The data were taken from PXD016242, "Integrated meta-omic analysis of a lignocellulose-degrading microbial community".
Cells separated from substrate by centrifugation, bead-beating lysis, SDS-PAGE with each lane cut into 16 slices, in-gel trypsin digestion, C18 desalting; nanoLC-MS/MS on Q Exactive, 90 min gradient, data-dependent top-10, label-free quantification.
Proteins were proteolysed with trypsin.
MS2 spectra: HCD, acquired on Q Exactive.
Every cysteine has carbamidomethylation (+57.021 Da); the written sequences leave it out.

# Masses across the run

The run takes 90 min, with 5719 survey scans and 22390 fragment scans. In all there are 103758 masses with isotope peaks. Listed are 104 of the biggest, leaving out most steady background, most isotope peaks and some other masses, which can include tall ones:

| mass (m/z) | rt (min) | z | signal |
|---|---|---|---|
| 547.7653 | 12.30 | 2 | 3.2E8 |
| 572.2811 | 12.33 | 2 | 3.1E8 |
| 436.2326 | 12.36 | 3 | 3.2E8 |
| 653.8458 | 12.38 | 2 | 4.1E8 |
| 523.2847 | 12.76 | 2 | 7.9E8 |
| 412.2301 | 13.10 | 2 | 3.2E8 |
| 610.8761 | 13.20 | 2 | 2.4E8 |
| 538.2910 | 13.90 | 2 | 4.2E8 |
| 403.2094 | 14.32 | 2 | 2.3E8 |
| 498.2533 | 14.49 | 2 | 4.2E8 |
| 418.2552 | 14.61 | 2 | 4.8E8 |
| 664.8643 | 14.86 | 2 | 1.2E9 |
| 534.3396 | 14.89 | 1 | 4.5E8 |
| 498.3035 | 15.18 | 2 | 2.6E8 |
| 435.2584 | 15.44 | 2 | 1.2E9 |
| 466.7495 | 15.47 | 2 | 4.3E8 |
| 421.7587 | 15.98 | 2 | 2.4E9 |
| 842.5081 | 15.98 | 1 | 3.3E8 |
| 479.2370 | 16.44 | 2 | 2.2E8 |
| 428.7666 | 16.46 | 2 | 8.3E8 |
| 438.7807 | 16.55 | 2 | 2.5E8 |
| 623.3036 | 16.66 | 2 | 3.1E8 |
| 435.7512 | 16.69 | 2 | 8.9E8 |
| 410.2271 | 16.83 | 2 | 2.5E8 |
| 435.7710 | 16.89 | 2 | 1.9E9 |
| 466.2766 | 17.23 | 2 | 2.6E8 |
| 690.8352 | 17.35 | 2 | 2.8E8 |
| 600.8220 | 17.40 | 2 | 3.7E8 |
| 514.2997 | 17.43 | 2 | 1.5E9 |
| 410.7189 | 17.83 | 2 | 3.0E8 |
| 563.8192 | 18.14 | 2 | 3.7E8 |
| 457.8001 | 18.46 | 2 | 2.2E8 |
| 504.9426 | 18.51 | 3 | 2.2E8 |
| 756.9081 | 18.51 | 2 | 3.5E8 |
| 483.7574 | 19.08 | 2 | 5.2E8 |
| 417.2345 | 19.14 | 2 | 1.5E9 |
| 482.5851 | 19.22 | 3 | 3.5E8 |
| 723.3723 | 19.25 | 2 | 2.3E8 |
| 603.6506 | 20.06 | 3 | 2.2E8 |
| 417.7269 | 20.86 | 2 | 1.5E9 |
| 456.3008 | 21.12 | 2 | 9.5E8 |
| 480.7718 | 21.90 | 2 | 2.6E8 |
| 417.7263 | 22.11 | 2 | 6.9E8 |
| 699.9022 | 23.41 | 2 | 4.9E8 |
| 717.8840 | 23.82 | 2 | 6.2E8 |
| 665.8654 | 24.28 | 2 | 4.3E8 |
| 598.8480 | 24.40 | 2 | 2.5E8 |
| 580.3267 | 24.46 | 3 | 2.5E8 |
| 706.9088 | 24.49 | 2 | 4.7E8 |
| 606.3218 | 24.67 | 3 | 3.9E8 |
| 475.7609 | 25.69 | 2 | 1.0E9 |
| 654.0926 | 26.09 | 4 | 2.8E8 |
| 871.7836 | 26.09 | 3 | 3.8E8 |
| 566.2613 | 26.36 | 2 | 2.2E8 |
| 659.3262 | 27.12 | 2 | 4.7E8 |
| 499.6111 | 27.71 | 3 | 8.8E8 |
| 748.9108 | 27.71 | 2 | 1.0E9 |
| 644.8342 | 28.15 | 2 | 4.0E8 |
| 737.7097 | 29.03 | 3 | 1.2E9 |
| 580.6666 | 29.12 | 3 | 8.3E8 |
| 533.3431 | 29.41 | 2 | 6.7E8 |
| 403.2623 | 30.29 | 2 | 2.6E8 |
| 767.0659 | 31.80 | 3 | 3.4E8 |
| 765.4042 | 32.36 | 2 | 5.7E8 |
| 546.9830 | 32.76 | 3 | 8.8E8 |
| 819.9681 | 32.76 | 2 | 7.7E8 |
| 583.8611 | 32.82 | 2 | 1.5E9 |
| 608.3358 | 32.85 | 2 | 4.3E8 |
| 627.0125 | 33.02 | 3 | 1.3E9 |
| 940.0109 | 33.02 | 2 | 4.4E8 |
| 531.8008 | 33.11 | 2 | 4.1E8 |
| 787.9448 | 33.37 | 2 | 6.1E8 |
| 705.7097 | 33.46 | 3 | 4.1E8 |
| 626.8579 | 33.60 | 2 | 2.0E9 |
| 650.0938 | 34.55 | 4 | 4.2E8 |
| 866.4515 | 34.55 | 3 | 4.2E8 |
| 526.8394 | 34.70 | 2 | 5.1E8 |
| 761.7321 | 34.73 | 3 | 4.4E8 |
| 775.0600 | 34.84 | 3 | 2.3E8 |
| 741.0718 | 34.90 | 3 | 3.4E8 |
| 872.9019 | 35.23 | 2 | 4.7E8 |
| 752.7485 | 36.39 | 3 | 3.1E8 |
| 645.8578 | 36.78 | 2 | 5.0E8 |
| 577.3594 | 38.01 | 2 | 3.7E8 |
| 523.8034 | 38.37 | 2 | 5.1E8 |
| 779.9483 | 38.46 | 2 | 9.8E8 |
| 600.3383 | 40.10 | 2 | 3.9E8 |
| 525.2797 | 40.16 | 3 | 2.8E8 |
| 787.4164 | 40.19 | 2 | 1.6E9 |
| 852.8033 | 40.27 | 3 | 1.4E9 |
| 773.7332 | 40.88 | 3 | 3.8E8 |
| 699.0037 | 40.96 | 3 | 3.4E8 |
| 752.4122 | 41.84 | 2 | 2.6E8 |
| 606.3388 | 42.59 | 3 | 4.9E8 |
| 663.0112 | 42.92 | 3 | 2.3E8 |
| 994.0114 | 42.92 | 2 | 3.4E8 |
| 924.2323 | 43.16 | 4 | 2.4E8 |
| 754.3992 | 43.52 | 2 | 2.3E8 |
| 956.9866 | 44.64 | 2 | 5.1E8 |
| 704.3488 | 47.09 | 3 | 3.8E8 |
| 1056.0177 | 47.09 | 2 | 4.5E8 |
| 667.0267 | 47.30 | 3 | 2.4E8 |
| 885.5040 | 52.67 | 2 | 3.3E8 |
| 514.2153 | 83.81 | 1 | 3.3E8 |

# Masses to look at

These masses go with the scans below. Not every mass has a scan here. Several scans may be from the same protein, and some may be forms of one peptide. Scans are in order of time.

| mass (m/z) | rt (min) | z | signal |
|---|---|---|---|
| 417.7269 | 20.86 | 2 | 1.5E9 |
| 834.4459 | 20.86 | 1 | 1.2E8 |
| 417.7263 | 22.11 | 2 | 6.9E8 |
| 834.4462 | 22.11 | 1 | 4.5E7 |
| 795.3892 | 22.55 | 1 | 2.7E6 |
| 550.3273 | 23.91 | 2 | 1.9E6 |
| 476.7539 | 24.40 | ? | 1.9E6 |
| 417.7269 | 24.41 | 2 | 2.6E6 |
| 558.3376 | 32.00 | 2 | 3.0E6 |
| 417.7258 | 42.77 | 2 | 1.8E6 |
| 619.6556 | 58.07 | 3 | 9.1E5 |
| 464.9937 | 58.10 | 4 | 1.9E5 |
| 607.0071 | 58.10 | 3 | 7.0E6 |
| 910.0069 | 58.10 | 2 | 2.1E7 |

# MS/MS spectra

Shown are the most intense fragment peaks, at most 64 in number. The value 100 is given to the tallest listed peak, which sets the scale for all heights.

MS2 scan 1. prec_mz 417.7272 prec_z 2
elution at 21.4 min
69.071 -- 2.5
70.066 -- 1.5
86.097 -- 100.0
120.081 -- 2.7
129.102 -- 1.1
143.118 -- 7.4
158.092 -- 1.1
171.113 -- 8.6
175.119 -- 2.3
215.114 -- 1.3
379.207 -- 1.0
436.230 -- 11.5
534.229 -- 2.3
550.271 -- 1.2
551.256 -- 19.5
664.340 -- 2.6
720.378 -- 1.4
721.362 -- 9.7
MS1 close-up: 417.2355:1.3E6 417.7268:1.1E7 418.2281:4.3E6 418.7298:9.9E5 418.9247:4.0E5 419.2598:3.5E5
Fragment matches:
175.119 → y1+
551.256 → y5+
664.340 → y6+
721.362 → y7+
171.113 → b2+
158.092 → y1-NH3+
534.229 → y5-NH3+
143.118 → a2+
86.097 → imm(L/I)
120.081 → imm(F)
Putative peptide: LGIGGDFR (prob. 0.85)

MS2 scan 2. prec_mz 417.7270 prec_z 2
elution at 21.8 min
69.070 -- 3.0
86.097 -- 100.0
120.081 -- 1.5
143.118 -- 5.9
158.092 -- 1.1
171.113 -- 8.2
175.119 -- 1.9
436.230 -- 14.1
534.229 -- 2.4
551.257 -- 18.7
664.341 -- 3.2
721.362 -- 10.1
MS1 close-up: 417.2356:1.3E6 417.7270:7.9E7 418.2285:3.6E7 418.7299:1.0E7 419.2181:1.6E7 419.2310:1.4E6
Same precursor as scan 1 and at about the same time. Shared peaks include that scan's b2+, y1+, y5+, y6+ and y7+.
Fragment matches:
175.119 → y1+
551.257 → y5+
664.341 → y6+
721.362 → y7+
171.113 → b2+
158.092 → y1-NH3+
534.229 → y5-NH3+
143.118 → a2+
86.097 → imm(L/I)
120.081 → imm(F)
Putative peptide: LGIGGDFR (prob. 0.95)

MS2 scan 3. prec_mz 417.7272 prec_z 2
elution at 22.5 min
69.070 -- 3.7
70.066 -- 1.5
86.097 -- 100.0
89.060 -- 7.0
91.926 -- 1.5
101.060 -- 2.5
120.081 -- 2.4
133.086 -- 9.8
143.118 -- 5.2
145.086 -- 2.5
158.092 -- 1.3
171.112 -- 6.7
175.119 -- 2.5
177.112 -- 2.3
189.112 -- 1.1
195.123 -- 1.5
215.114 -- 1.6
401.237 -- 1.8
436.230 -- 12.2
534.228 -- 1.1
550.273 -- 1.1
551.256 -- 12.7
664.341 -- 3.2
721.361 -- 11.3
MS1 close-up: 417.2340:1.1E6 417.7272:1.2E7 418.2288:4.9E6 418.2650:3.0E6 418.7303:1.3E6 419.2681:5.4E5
Same precursor as scan 1. Recurring here: that scan's b2+, y1+, y5+, y6+ and y7+.
Fragment matches:
175.119 → y1+
551.256 → y5+
664.341 → y6+
721.361 → y7+
171.112 → b2+
158.092 → y1-NH3+
534.228 → y5-NH3+
143.118 → a2+
86.097 → imm(L/I)
120.081 → imm(F)
Putative peptide: LGIGGDFR (prob. 0.85)

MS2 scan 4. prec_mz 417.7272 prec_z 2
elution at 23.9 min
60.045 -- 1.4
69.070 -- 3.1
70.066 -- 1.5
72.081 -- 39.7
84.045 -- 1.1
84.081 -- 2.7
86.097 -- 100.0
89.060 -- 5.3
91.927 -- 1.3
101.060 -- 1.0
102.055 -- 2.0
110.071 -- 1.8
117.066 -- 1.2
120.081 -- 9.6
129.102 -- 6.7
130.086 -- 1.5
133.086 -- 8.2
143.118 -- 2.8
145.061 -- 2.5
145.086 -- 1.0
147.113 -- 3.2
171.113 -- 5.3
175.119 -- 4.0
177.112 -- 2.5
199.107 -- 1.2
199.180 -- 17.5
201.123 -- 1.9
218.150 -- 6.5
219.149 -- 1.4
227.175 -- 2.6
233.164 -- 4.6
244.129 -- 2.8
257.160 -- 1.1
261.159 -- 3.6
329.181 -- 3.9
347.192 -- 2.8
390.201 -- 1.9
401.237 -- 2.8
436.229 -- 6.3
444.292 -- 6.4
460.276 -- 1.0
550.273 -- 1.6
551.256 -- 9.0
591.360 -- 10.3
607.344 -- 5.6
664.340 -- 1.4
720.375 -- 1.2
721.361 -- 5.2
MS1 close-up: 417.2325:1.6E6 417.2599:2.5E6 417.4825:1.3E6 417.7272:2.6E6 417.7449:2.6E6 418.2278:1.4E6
Fragment matches:
175.119 → y1+
551.256 → y5+
664.340 → y6+
721.361 → y7+
171.113 → b2+
143.118 → a2+
86.097 → imm(L/I)
120.081 → imm(F)
Putative peptide: LGIGGDFR (prob. 0.50)

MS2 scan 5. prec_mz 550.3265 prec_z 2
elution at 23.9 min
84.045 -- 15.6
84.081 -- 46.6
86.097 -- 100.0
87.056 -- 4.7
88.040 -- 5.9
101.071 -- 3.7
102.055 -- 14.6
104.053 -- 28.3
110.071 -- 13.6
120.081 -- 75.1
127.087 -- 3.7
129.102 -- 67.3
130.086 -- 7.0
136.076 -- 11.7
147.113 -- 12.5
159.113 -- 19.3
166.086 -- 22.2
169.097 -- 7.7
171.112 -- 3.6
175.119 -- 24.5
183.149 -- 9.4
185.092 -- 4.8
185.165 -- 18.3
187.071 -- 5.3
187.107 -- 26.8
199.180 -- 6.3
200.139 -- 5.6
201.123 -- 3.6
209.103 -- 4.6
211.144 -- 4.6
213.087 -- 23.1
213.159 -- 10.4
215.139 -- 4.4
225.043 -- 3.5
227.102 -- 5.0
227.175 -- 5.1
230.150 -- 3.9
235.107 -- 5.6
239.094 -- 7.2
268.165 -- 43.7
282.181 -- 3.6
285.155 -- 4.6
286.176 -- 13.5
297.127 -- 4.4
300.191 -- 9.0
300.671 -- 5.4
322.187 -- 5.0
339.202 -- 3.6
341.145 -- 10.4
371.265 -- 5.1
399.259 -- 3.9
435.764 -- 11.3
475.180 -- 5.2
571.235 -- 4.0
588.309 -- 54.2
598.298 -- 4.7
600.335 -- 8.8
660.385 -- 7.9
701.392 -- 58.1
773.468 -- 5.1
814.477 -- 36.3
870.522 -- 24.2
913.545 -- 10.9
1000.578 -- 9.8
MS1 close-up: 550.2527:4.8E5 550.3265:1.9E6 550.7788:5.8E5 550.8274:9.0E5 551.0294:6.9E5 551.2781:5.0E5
Fragment matches:
175.119 → y1+
588.309 → y5+
701.392 → y6+
814.477 → y7+
913.545 → y8+
1000.578 → y9+
187.107 → b2+
286.176 → b3+
399.259 → b4+
169.097 → b2-H2O+
268.165 → b3-H2O+
159.113 → a2+
371.265 → a4+
171.112 → LG internal
185.165 → VI-CO internal
199.180 → IL-CO internal
213.159 → VI internal
227.175 → IL internal
282.181 → SVI-H2O internal
285.155 → LGN internal
300.191 → SVI internal
84.045 → imm(E-H2O)
86.097 → imm(L/I)
87.056 → imm(N)
102.055 → imm(E)
Putative peptide: VSVILGNIER (prob. 0.99)

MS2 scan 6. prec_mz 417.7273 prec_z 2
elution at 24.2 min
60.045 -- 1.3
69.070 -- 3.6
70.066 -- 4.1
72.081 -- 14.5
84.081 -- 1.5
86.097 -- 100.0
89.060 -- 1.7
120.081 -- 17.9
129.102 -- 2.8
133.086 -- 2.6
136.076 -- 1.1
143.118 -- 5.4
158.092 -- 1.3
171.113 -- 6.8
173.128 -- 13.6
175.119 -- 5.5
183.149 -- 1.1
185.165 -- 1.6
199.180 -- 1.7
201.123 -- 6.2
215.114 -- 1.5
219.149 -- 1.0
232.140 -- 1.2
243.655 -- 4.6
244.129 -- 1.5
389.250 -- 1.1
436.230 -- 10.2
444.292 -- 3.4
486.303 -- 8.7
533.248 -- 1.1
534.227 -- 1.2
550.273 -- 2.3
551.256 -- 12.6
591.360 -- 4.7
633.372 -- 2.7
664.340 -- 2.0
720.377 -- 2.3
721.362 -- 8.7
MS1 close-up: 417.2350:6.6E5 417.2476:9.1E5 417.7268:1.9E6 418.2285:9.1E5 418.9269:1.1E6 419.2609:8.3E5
The same precursor as scan 1, but 3 min later. Shared peaks include scan 1's b2+, y1+, y5+, y6+ and y7+.
Fragment matches:
175.119 → y1+
551.256 → y5+
664.340 → y6+
721.362 → y7+
171.113 → b2+
158.092 → y1-NH3+
533.248 → y5-H2O+
534.227 → y5-NH3+
143.118 → a2+
86.097 → imm(L/I)
120.081 → imm(F)
Putative peptide: LGIGGDFR (prob. 0.75)

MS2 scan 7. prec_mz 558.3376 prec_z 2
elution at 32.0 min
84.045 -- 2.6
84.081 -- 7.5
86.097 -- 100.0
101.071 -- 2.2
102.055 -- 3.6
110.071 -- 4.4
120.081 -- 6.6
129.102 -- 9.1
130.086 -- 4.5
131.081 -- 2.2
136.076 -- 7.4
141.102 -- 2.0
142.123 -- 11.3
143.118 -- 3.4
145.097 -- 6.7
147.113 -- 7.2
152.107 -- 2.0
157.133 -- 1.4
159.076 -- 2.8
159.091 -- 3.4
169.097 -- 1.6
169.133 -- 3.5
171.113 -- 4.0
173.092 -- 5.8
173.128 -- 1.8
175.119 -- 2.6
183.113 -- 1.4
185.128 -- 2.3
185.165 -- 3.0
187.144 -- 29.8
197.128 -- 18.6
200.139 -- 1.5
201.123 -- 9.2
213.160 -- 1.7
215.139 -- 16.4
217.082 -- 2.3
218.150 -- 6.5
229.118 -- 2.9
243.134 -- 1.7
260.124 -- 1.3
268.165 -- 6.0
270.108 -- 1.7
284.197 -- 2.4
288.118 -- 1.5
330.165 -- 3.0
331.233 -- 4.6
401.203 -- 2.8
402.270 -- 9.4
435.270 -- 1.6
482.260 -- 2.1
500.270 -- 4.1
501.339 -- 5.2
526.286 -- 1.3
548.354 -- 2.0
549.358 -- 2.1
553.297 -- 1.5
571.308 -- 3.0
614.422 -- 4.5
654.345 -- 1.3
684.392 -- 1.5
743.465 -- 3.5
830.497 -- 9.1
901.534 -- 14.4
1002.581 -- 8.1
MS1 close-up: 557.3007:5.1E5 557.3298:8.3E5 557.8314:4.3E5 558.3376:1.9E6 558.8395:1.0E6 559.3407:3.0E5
Fragment matches:
147.113 → y1+
218.150 → y2+
331.233 → y3+
402.270 → y4+
501.339 → y5+
614.422 → y6+
743.465 → y7+
830.497 → y8+
901.534 → y9+
1002.581 → y10+
215.139 → b2+
129.102 → y1-H2O+
130.086 → y1-NH3+
200.139 → y2-H2O+
201.123 → y2-NH3+
197.128 → b2-H2O+
268.165 → b3-H2O+
187.144 → a2+
131.081 → AS-CO internal
143.118 → VA-CO internal
145.097 → TA-CO internal
157.133 → AL-CO internal
159.076 → AS internal
171.113 → VA internal
173.092 → TA internal
185.128 → AL internal
185.165 → LV-CO internal
213.160 → LV internal
217.082 → SE internal
243.134 → EL internal
260.124 → TAS internal
270.108 → ASE-H2O internal
284.197 → LVA internal
288.118 → ASE internal
330.165 → SEL internal
401.203 → ASEL internal
84.045 → imm(E-H2O)
84.081 → imm(K-NH3)
86.097 → imm(L/I)
102.055 → imm(E)
Putative peptide: ITASELVALAK (prob. 0.99)

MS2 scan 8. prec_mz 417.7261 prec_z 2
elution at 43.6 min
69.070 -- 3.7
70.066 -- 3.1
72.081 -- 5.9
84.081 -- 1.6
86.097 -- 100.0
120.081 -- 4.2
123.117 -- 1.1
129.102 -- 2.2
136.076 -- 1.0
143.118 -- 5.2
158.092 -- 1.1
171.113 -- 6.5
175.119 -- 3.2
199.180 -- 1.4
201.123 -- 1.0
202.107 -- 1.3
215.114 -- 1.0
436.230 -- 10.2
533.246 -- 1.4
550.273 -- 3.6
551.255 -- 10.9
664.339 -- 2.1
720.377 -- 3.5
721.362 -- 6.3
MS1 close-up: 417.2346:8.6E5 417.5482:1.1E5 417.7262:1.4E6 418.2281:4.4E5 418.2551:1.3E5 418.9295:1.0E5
The same precursor as scan 2, but 22 min later. Recurring here: that scan's b2+, y1+, y5+, y6+ and y7+.
Fragment matches:
175.119 → y1+
551.255 → y5+
664.339 → y6+
721.362 → y7+
171.113 → b2+
158.092 → y1-NH3+
533.246 → y5-H2O+
143.118 → a2+
86.097 → imm(L/I)
120.081 → imm(F)
Putative peptide: LGIGGDFR (prob. 0.75)

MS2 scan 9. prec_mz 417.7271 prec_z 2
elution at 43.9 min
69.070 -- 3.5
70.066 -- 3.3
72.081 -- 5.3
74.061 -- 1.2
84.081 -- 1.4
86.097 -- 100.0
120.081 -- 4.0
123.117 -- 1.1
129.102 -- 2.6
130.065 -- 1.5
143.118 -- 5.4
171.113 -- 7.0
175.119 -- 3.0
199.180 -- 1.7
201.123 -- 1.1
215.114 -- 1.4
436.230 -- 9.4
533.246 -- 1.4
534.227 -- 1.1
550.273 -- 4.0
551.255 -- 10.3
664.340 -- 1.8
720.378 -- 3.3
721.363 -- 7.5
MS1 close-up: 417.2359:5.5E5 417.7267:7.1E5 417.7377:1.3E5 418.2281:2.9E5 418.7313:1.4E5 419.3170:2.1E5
The same precursor as scan 1, but 23 min later. Recurring here: that scan's b2+, y1+, y5+, y6+ and y7+.
Fragment matches:
175.119 → y1+
551.255 → y5+
664.340 → y6+
721.363 → y7+
171.113 → b2+
533.246 → y5-H2O+
534.227 → y5-NH3+
143.118 → a2+
86.097 → imm(L/I)
120.081 → imm(F)
Putative peptide: LGIGGDFR (prob. 0.80)

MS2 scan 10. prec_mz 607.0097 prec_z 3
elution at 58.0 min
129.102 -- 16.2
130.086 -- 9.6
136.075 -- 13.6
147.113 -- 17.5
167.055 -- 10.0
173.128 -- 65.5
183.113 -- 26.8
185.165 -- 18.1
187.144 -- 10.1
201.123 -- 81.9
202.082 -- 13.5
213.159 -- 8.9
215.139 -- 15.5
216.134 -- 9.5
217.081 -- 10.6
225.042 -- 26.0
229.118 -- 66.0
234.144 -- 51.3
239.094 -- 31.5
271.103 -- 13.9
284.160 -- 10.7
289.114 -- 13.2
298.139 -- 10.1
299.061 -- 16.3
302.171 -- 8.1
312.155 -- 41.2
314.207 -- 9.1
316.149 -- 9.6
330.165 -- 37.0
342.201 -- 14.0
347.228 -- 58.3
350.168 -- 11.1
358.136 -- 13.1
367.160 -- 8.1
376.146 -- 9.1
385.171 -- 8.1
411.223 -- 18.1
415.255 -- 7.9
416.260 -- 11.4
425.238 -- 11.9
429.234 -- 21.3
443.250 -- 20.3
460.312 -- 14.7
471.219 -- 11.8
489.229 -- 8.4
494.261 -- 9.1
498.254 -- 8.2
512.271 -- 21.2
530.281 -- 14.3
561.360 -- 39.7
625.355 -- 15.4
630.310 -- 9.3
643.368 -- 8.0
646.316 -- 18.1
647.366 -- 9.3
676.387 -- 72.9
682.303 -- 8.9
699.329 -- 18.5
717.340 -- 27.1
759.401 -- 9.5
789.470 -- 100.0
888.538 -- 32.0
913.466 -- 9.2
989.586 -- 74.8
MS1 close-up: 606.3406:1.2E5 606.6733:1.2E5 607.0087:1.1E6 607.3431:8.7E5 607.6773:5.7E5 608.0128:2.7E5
Fragment matches:
147.113 → y1+
234.144 → y2+
347.228 → y3+
460.312 → y4+
561.360 → y5+
676.387 → y6+
789.470 → y7+
888.538 → y8+
989.586 → y9+
229.118 → b2+
342.201 → b3+
429.234 → b4+
630.310 → b6+
717.340 → b7+
129.102 → y1-H2O+
130.086 → y1-NH3+
216.134 → y2-H2O+
643.368 → y12-H2O++
411.223 → b4-H2O+
498.254 → b5-H2O+
699.329 → b7-H2O+
913.466 → b9-H2O+
201.123 → a2+
314.207 → a3+
185.165 → VI-CO internal
187.144 → IT-CO internal
202.082 → SN internal
213.159 → VI internal
215.139 → IT internal
217.081 → DT internal
271.103 → SSN-H2O internal
284.160 → SIT-H2O internal
289.114 → SSN internal
298.139 → DLS-H2O internal
302.171 → SIT internal
312.155 → IDT-H2O internal
316.149 → DLS internal
330.165 → IDT internal
376.146 → SSNS internal
415.255 → TILS internal
443.250 → IDTI internal
Putative peptide: LDLSSNSITVIDTILSK (prob. 0.99)

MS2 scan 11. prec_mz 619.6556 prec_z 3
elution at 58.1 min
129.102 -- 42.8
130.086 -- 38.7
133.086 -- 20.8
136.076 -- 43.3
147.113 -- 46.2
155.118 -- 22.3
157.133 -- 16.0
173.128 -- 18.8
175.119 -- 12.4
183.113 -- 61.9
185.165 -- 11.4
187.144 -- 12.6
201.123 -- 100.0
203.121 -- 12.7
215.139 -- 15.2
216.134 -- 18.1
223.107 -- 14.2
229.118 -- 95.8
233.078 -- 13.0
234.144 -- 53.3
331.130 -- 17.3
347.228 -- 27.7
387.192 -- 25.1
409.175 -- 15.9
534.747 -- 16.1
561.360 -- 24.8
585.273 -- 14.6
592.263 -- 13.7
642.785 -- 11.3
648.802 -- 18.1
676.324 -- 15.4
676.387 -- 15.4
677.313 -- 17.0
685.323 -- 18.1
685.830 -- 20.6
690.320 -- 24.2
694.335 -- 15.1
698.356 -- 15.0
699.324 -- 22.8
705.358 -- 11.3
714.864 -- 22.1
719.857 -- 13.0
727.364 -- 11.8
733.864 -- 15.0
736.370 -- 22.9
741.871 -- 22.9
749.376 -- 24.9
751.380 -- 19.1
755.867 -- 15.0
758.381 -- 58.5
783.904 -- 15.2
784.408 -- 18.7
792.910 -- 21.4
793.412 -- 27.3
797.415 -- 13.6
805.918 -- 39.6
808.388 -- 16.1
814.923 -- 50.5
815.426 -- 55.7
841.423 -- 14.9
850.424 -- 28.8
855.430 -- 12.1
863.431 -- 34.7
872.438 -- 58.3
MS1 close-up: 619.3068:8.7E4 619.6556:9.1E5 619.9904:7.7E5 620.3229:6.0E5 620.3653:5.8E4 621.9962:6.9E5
Against scan 10, the neutral mass is about 37.94 Da heavier. Shared peaks include that scan's b2+, y1+, y2+, y3+ and y5+.
Fragment matches:
147.113 → y1+
234.144 → y2+
347.228 → y3+
561.360 → y5+
714.864 → y13++
758.381 → y14++
814.923 → y15++
872.438 → y16++
229.118 → b2+
129.102 → y1-H2O+
130.086 → y1-NH3+
216.134 → y2-H2O+
749.376 → y14-H2O++
805.918 → y15-H2O++
863.431 → y16-H2O++
699.324 → b7-H2O+
201.123 → a2+
187.144 → IT-CO internal
215.139 → IT internal
815.426 → y15++ isotope
Putative peptide: LDLSSNSITVIDTILSK with a calcium ion in place of two protons (+37.947 Da); the site is not settled (prob. 0.90)

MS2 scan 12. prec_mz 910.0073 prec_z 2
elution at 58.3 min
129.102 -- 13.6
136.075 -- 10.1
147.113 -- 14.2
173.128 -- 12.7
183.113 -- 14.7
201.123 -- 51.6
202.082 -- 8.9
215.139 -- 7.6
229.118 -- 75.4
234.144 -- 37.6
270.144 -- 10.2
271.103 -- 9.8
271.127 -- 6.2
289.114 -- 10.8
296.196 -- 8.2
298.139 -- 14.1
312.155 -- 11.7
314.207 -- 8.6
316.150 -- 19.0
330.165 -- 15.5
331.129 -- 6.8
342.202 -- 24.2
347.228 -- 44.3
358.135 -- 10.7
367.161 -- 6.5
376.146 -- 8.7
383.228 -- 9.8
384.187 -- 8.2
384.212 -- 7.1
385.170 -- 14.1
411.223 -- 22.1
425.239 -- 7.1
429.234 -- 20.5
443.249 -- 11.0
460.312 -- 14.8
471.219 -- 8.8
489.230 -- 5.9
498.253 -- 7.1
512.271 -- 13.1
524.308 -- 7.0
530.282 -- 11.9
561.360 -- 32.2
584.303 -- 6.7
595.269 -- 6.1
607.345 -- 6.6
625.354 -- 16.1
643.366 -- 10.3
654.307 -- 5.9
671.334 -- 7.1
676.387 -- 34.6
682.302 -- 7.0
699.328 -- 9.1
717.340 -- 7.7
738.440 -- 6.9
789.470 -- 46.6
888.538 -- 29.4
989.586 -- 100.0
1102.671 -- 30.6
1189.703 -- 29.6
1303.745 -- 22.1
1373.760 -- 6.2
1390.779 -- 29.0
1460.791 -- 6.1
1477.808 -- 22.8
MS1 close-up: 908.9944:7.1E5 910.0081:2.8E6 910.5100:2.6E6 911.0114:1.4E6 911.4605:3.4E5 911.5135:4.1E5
Same neutral mass as scan 10, in a different charge state and at about the same time. Recurring here: that scan's y2+, y3+, y4+, y5+, y6+, y7+, y8+ and y9+.
Fragment matches:
147.113 → y1+
234.144 → y2+
347.228 → y3+
460.312 → y4+
561.360 → y5+
676.387 → y6+
789.470 → y7+
888.538 → y8+
989.586 → y9+
1102.671 → y10+
1189.703 → y11+
1303.745 → y12+
1390.779 → y13+
1477.808 → y14+
229.118 → b2+
342.202 → b3+
429.234 → b4+
717.340 → b7+
129.102 → y1-H2O+
643.366 → y12-H2O++
1373.760 → y13-NH3+
1460.791 → y14-NH3+
411.223 → b4-H2O+
498.253 → b5-H2O+
699.328 → b7-H2O+
201.123 → a2+
314.207 → a3+
202.082 → SN internal
215.139 → IT internal
271.103 → SSN-H2O internal
289.114 → SSN internal
298.139 → DLS-H2O internal
312.155 → IDT-H2O internal
316.150 → DLS internal
330.165 → IDT internal
376.146 → SSNS internal
443.249 → IDTI internal
Putative peptide: LDLSSNSITVIDTILSK (prob. 0.99)

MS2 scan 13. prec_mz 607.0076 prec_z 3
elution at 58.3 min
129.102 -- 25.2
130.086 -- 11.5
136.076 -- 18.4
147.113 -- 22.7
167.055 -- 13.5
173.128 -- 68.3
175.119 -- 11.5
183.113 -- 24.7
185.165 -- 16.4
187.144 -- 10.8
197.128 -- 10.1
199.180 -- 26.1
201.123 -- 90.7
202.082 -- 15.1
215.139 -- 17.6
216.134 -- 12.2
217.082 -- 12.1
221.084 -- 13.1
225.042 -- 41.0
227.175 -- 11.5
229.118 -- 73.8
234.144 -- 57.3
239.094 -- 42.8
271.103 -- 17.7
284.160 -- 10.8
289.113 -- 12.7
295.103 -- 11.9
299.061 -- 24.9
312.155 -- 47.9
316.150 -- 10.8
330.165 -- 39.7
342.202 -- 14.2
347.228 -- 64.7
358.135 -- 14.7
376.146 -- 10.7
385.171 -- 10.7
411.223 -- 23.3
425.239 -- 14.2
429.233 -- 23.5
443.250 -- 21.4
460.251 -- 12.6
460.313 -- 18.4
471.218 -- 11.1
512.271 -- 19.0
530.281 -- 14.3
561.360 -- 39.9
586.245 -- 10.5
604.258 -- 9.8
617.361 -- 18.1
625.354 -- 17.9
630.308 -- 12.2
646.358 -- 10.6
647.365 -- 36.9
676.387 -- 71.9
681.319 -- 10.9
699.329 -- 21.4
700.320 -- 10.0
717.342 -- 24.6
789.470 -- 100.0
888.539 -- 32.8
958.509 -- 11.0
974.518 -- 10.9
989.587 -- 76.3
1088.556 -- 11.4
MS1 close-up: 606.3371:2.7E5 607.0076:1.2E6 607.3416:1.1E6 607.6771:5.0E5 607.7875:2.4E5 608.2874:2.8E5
Same neutral mass as scan 12, in a different charge state and at about the same time. Recurring here: that scan's y2+, y3+, y4+, y5+, y6+, y7+, y8+ and y9+.
Fragment matches:
147.113 → y1+
234.144 → y2+
347.228 → y3+
460.313 → y4+
561.360 → y5+
676.387 → y6+
789.470 → y7+
888.539 → y8+
989.587 → y9+
229.118 → b2+
342.202 → b3+
429.233 → b4+
630.308 → b6+
717.342 → b7+
129.102 → y1-H2O+
130.086 → y1-NH3+
216.134 → y2-H2O+
411.223 → b4-H2O+
699.329 → b7-H2O+
700.320 → b7-NH3+
201.123 → a2+
187.144 → IT-CO internal
197.128 → IT-H2O internal
199.180 → IL-CO internal
202.082 → SN internal
215.139 → IT internal
217.082 → DT internal
227.175 → IL internal
271.103 → SSN-H2O internal
289.113 → SSN internal
312.155 → IDT-H2O internal
316.150 → DLS internal
330.165 → IDT internal
376.146 → SSNS internal
443.250 → IDTI internal
Putative peptide: LDLSSNSITVIDTILSK (prob. 0.99)
Further peaks fit a co-eluting peptide: VFRPFPVDELAQALSK, charge 3, m/z 606.34; its peaks: y6+ 617.361, b5+ 647.365, b8+ 958.509, y9+ 974.518

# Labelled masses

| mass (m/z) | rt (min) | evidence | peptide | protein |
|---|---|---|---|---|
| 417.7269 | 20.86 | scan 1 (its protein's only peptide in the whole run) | LGIGGDFR | Aminopeptidase P family protein (A0A7J4MVN9) (rests on one peptide) |
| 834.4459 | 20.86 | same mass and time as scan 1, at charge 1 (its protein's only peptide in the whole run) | LGIGGDFR | Aminopeptidase P family protein (A0A7J4MVN9) (rests on one peptide) |
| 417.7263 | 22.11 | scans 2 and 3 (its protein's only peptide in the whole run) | LGIGGDFR | Aminopeptidase P family protein (A0A7J4MVN9) (rests on one peptide) |
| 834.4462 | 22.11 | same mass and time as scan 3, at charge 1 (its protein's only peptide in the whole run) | LGIGGDFR | Aminopeptidase P family protein (A0A7J4MVN9) (rests on one peptide) |
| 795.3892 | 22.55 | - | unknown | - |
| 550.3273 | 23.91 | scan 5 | VSVILGNIER | MoaA/nifB/pqqE family protein (B5Y7Y7) |
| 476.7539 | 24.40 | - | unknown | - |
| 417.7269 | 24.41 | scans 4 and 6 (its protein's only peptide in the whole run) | LGIGGDFR (uncertain) | Aminopeptidase P family protein (A0A7J4MVN9), if the peptide is right (rests on one peptide) |
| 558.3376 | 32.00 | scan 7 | ITASELVALAK | MoaA/nifB/pqqE family protein (B5Y7Y7) |
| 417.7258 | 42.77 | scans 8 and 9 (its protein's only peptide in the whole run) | LGIGGDFR (uncertain) | Aminopeptidase P family protein (A0A7J4MVN9), if the peptide is right (rests on one peptide) |
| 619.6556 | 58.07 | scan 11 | LDLSSNSITVIDTILSK plus a calcium ion in place of two protons (+37.947 Da), site not determined | Prolow-density lipoprotein receptor-related protein 1-like beta-propeller domain-containing protein (A3DI45) |
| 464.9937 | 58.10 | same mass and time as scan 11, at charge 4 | LDLSSNSITVIDTILSK and a calcium ion in place of two protons (+37.947 Da), position not fixed by the fragments | Prolow-density lipoprotein receptor-related protein 1-like beta-propeller domain-containing protein (A3DI45) |
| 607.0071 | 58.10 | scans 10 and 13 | LDLSSNSITVIDTILSK | Prolow-density lipoprotein receptor-related protein 1-like beta-propeller domain-containing protein (A3DI45) |
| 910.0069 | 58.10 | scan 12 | LDLSSNSITVIDTILSK | Prolow-density lipoprotein receptor-related protein 1-like beta-propeller domain-containing protein (A3DI45) |

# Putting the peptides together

- Scans 5 and 7: 2 peptides of MoaA/nifB/pqqE family protein (COPRO5265_0526, B5Y7Y7, Coprothermobacter proteolyticus). These scans cover residues 104-114 and 192-201 of its 330 residues.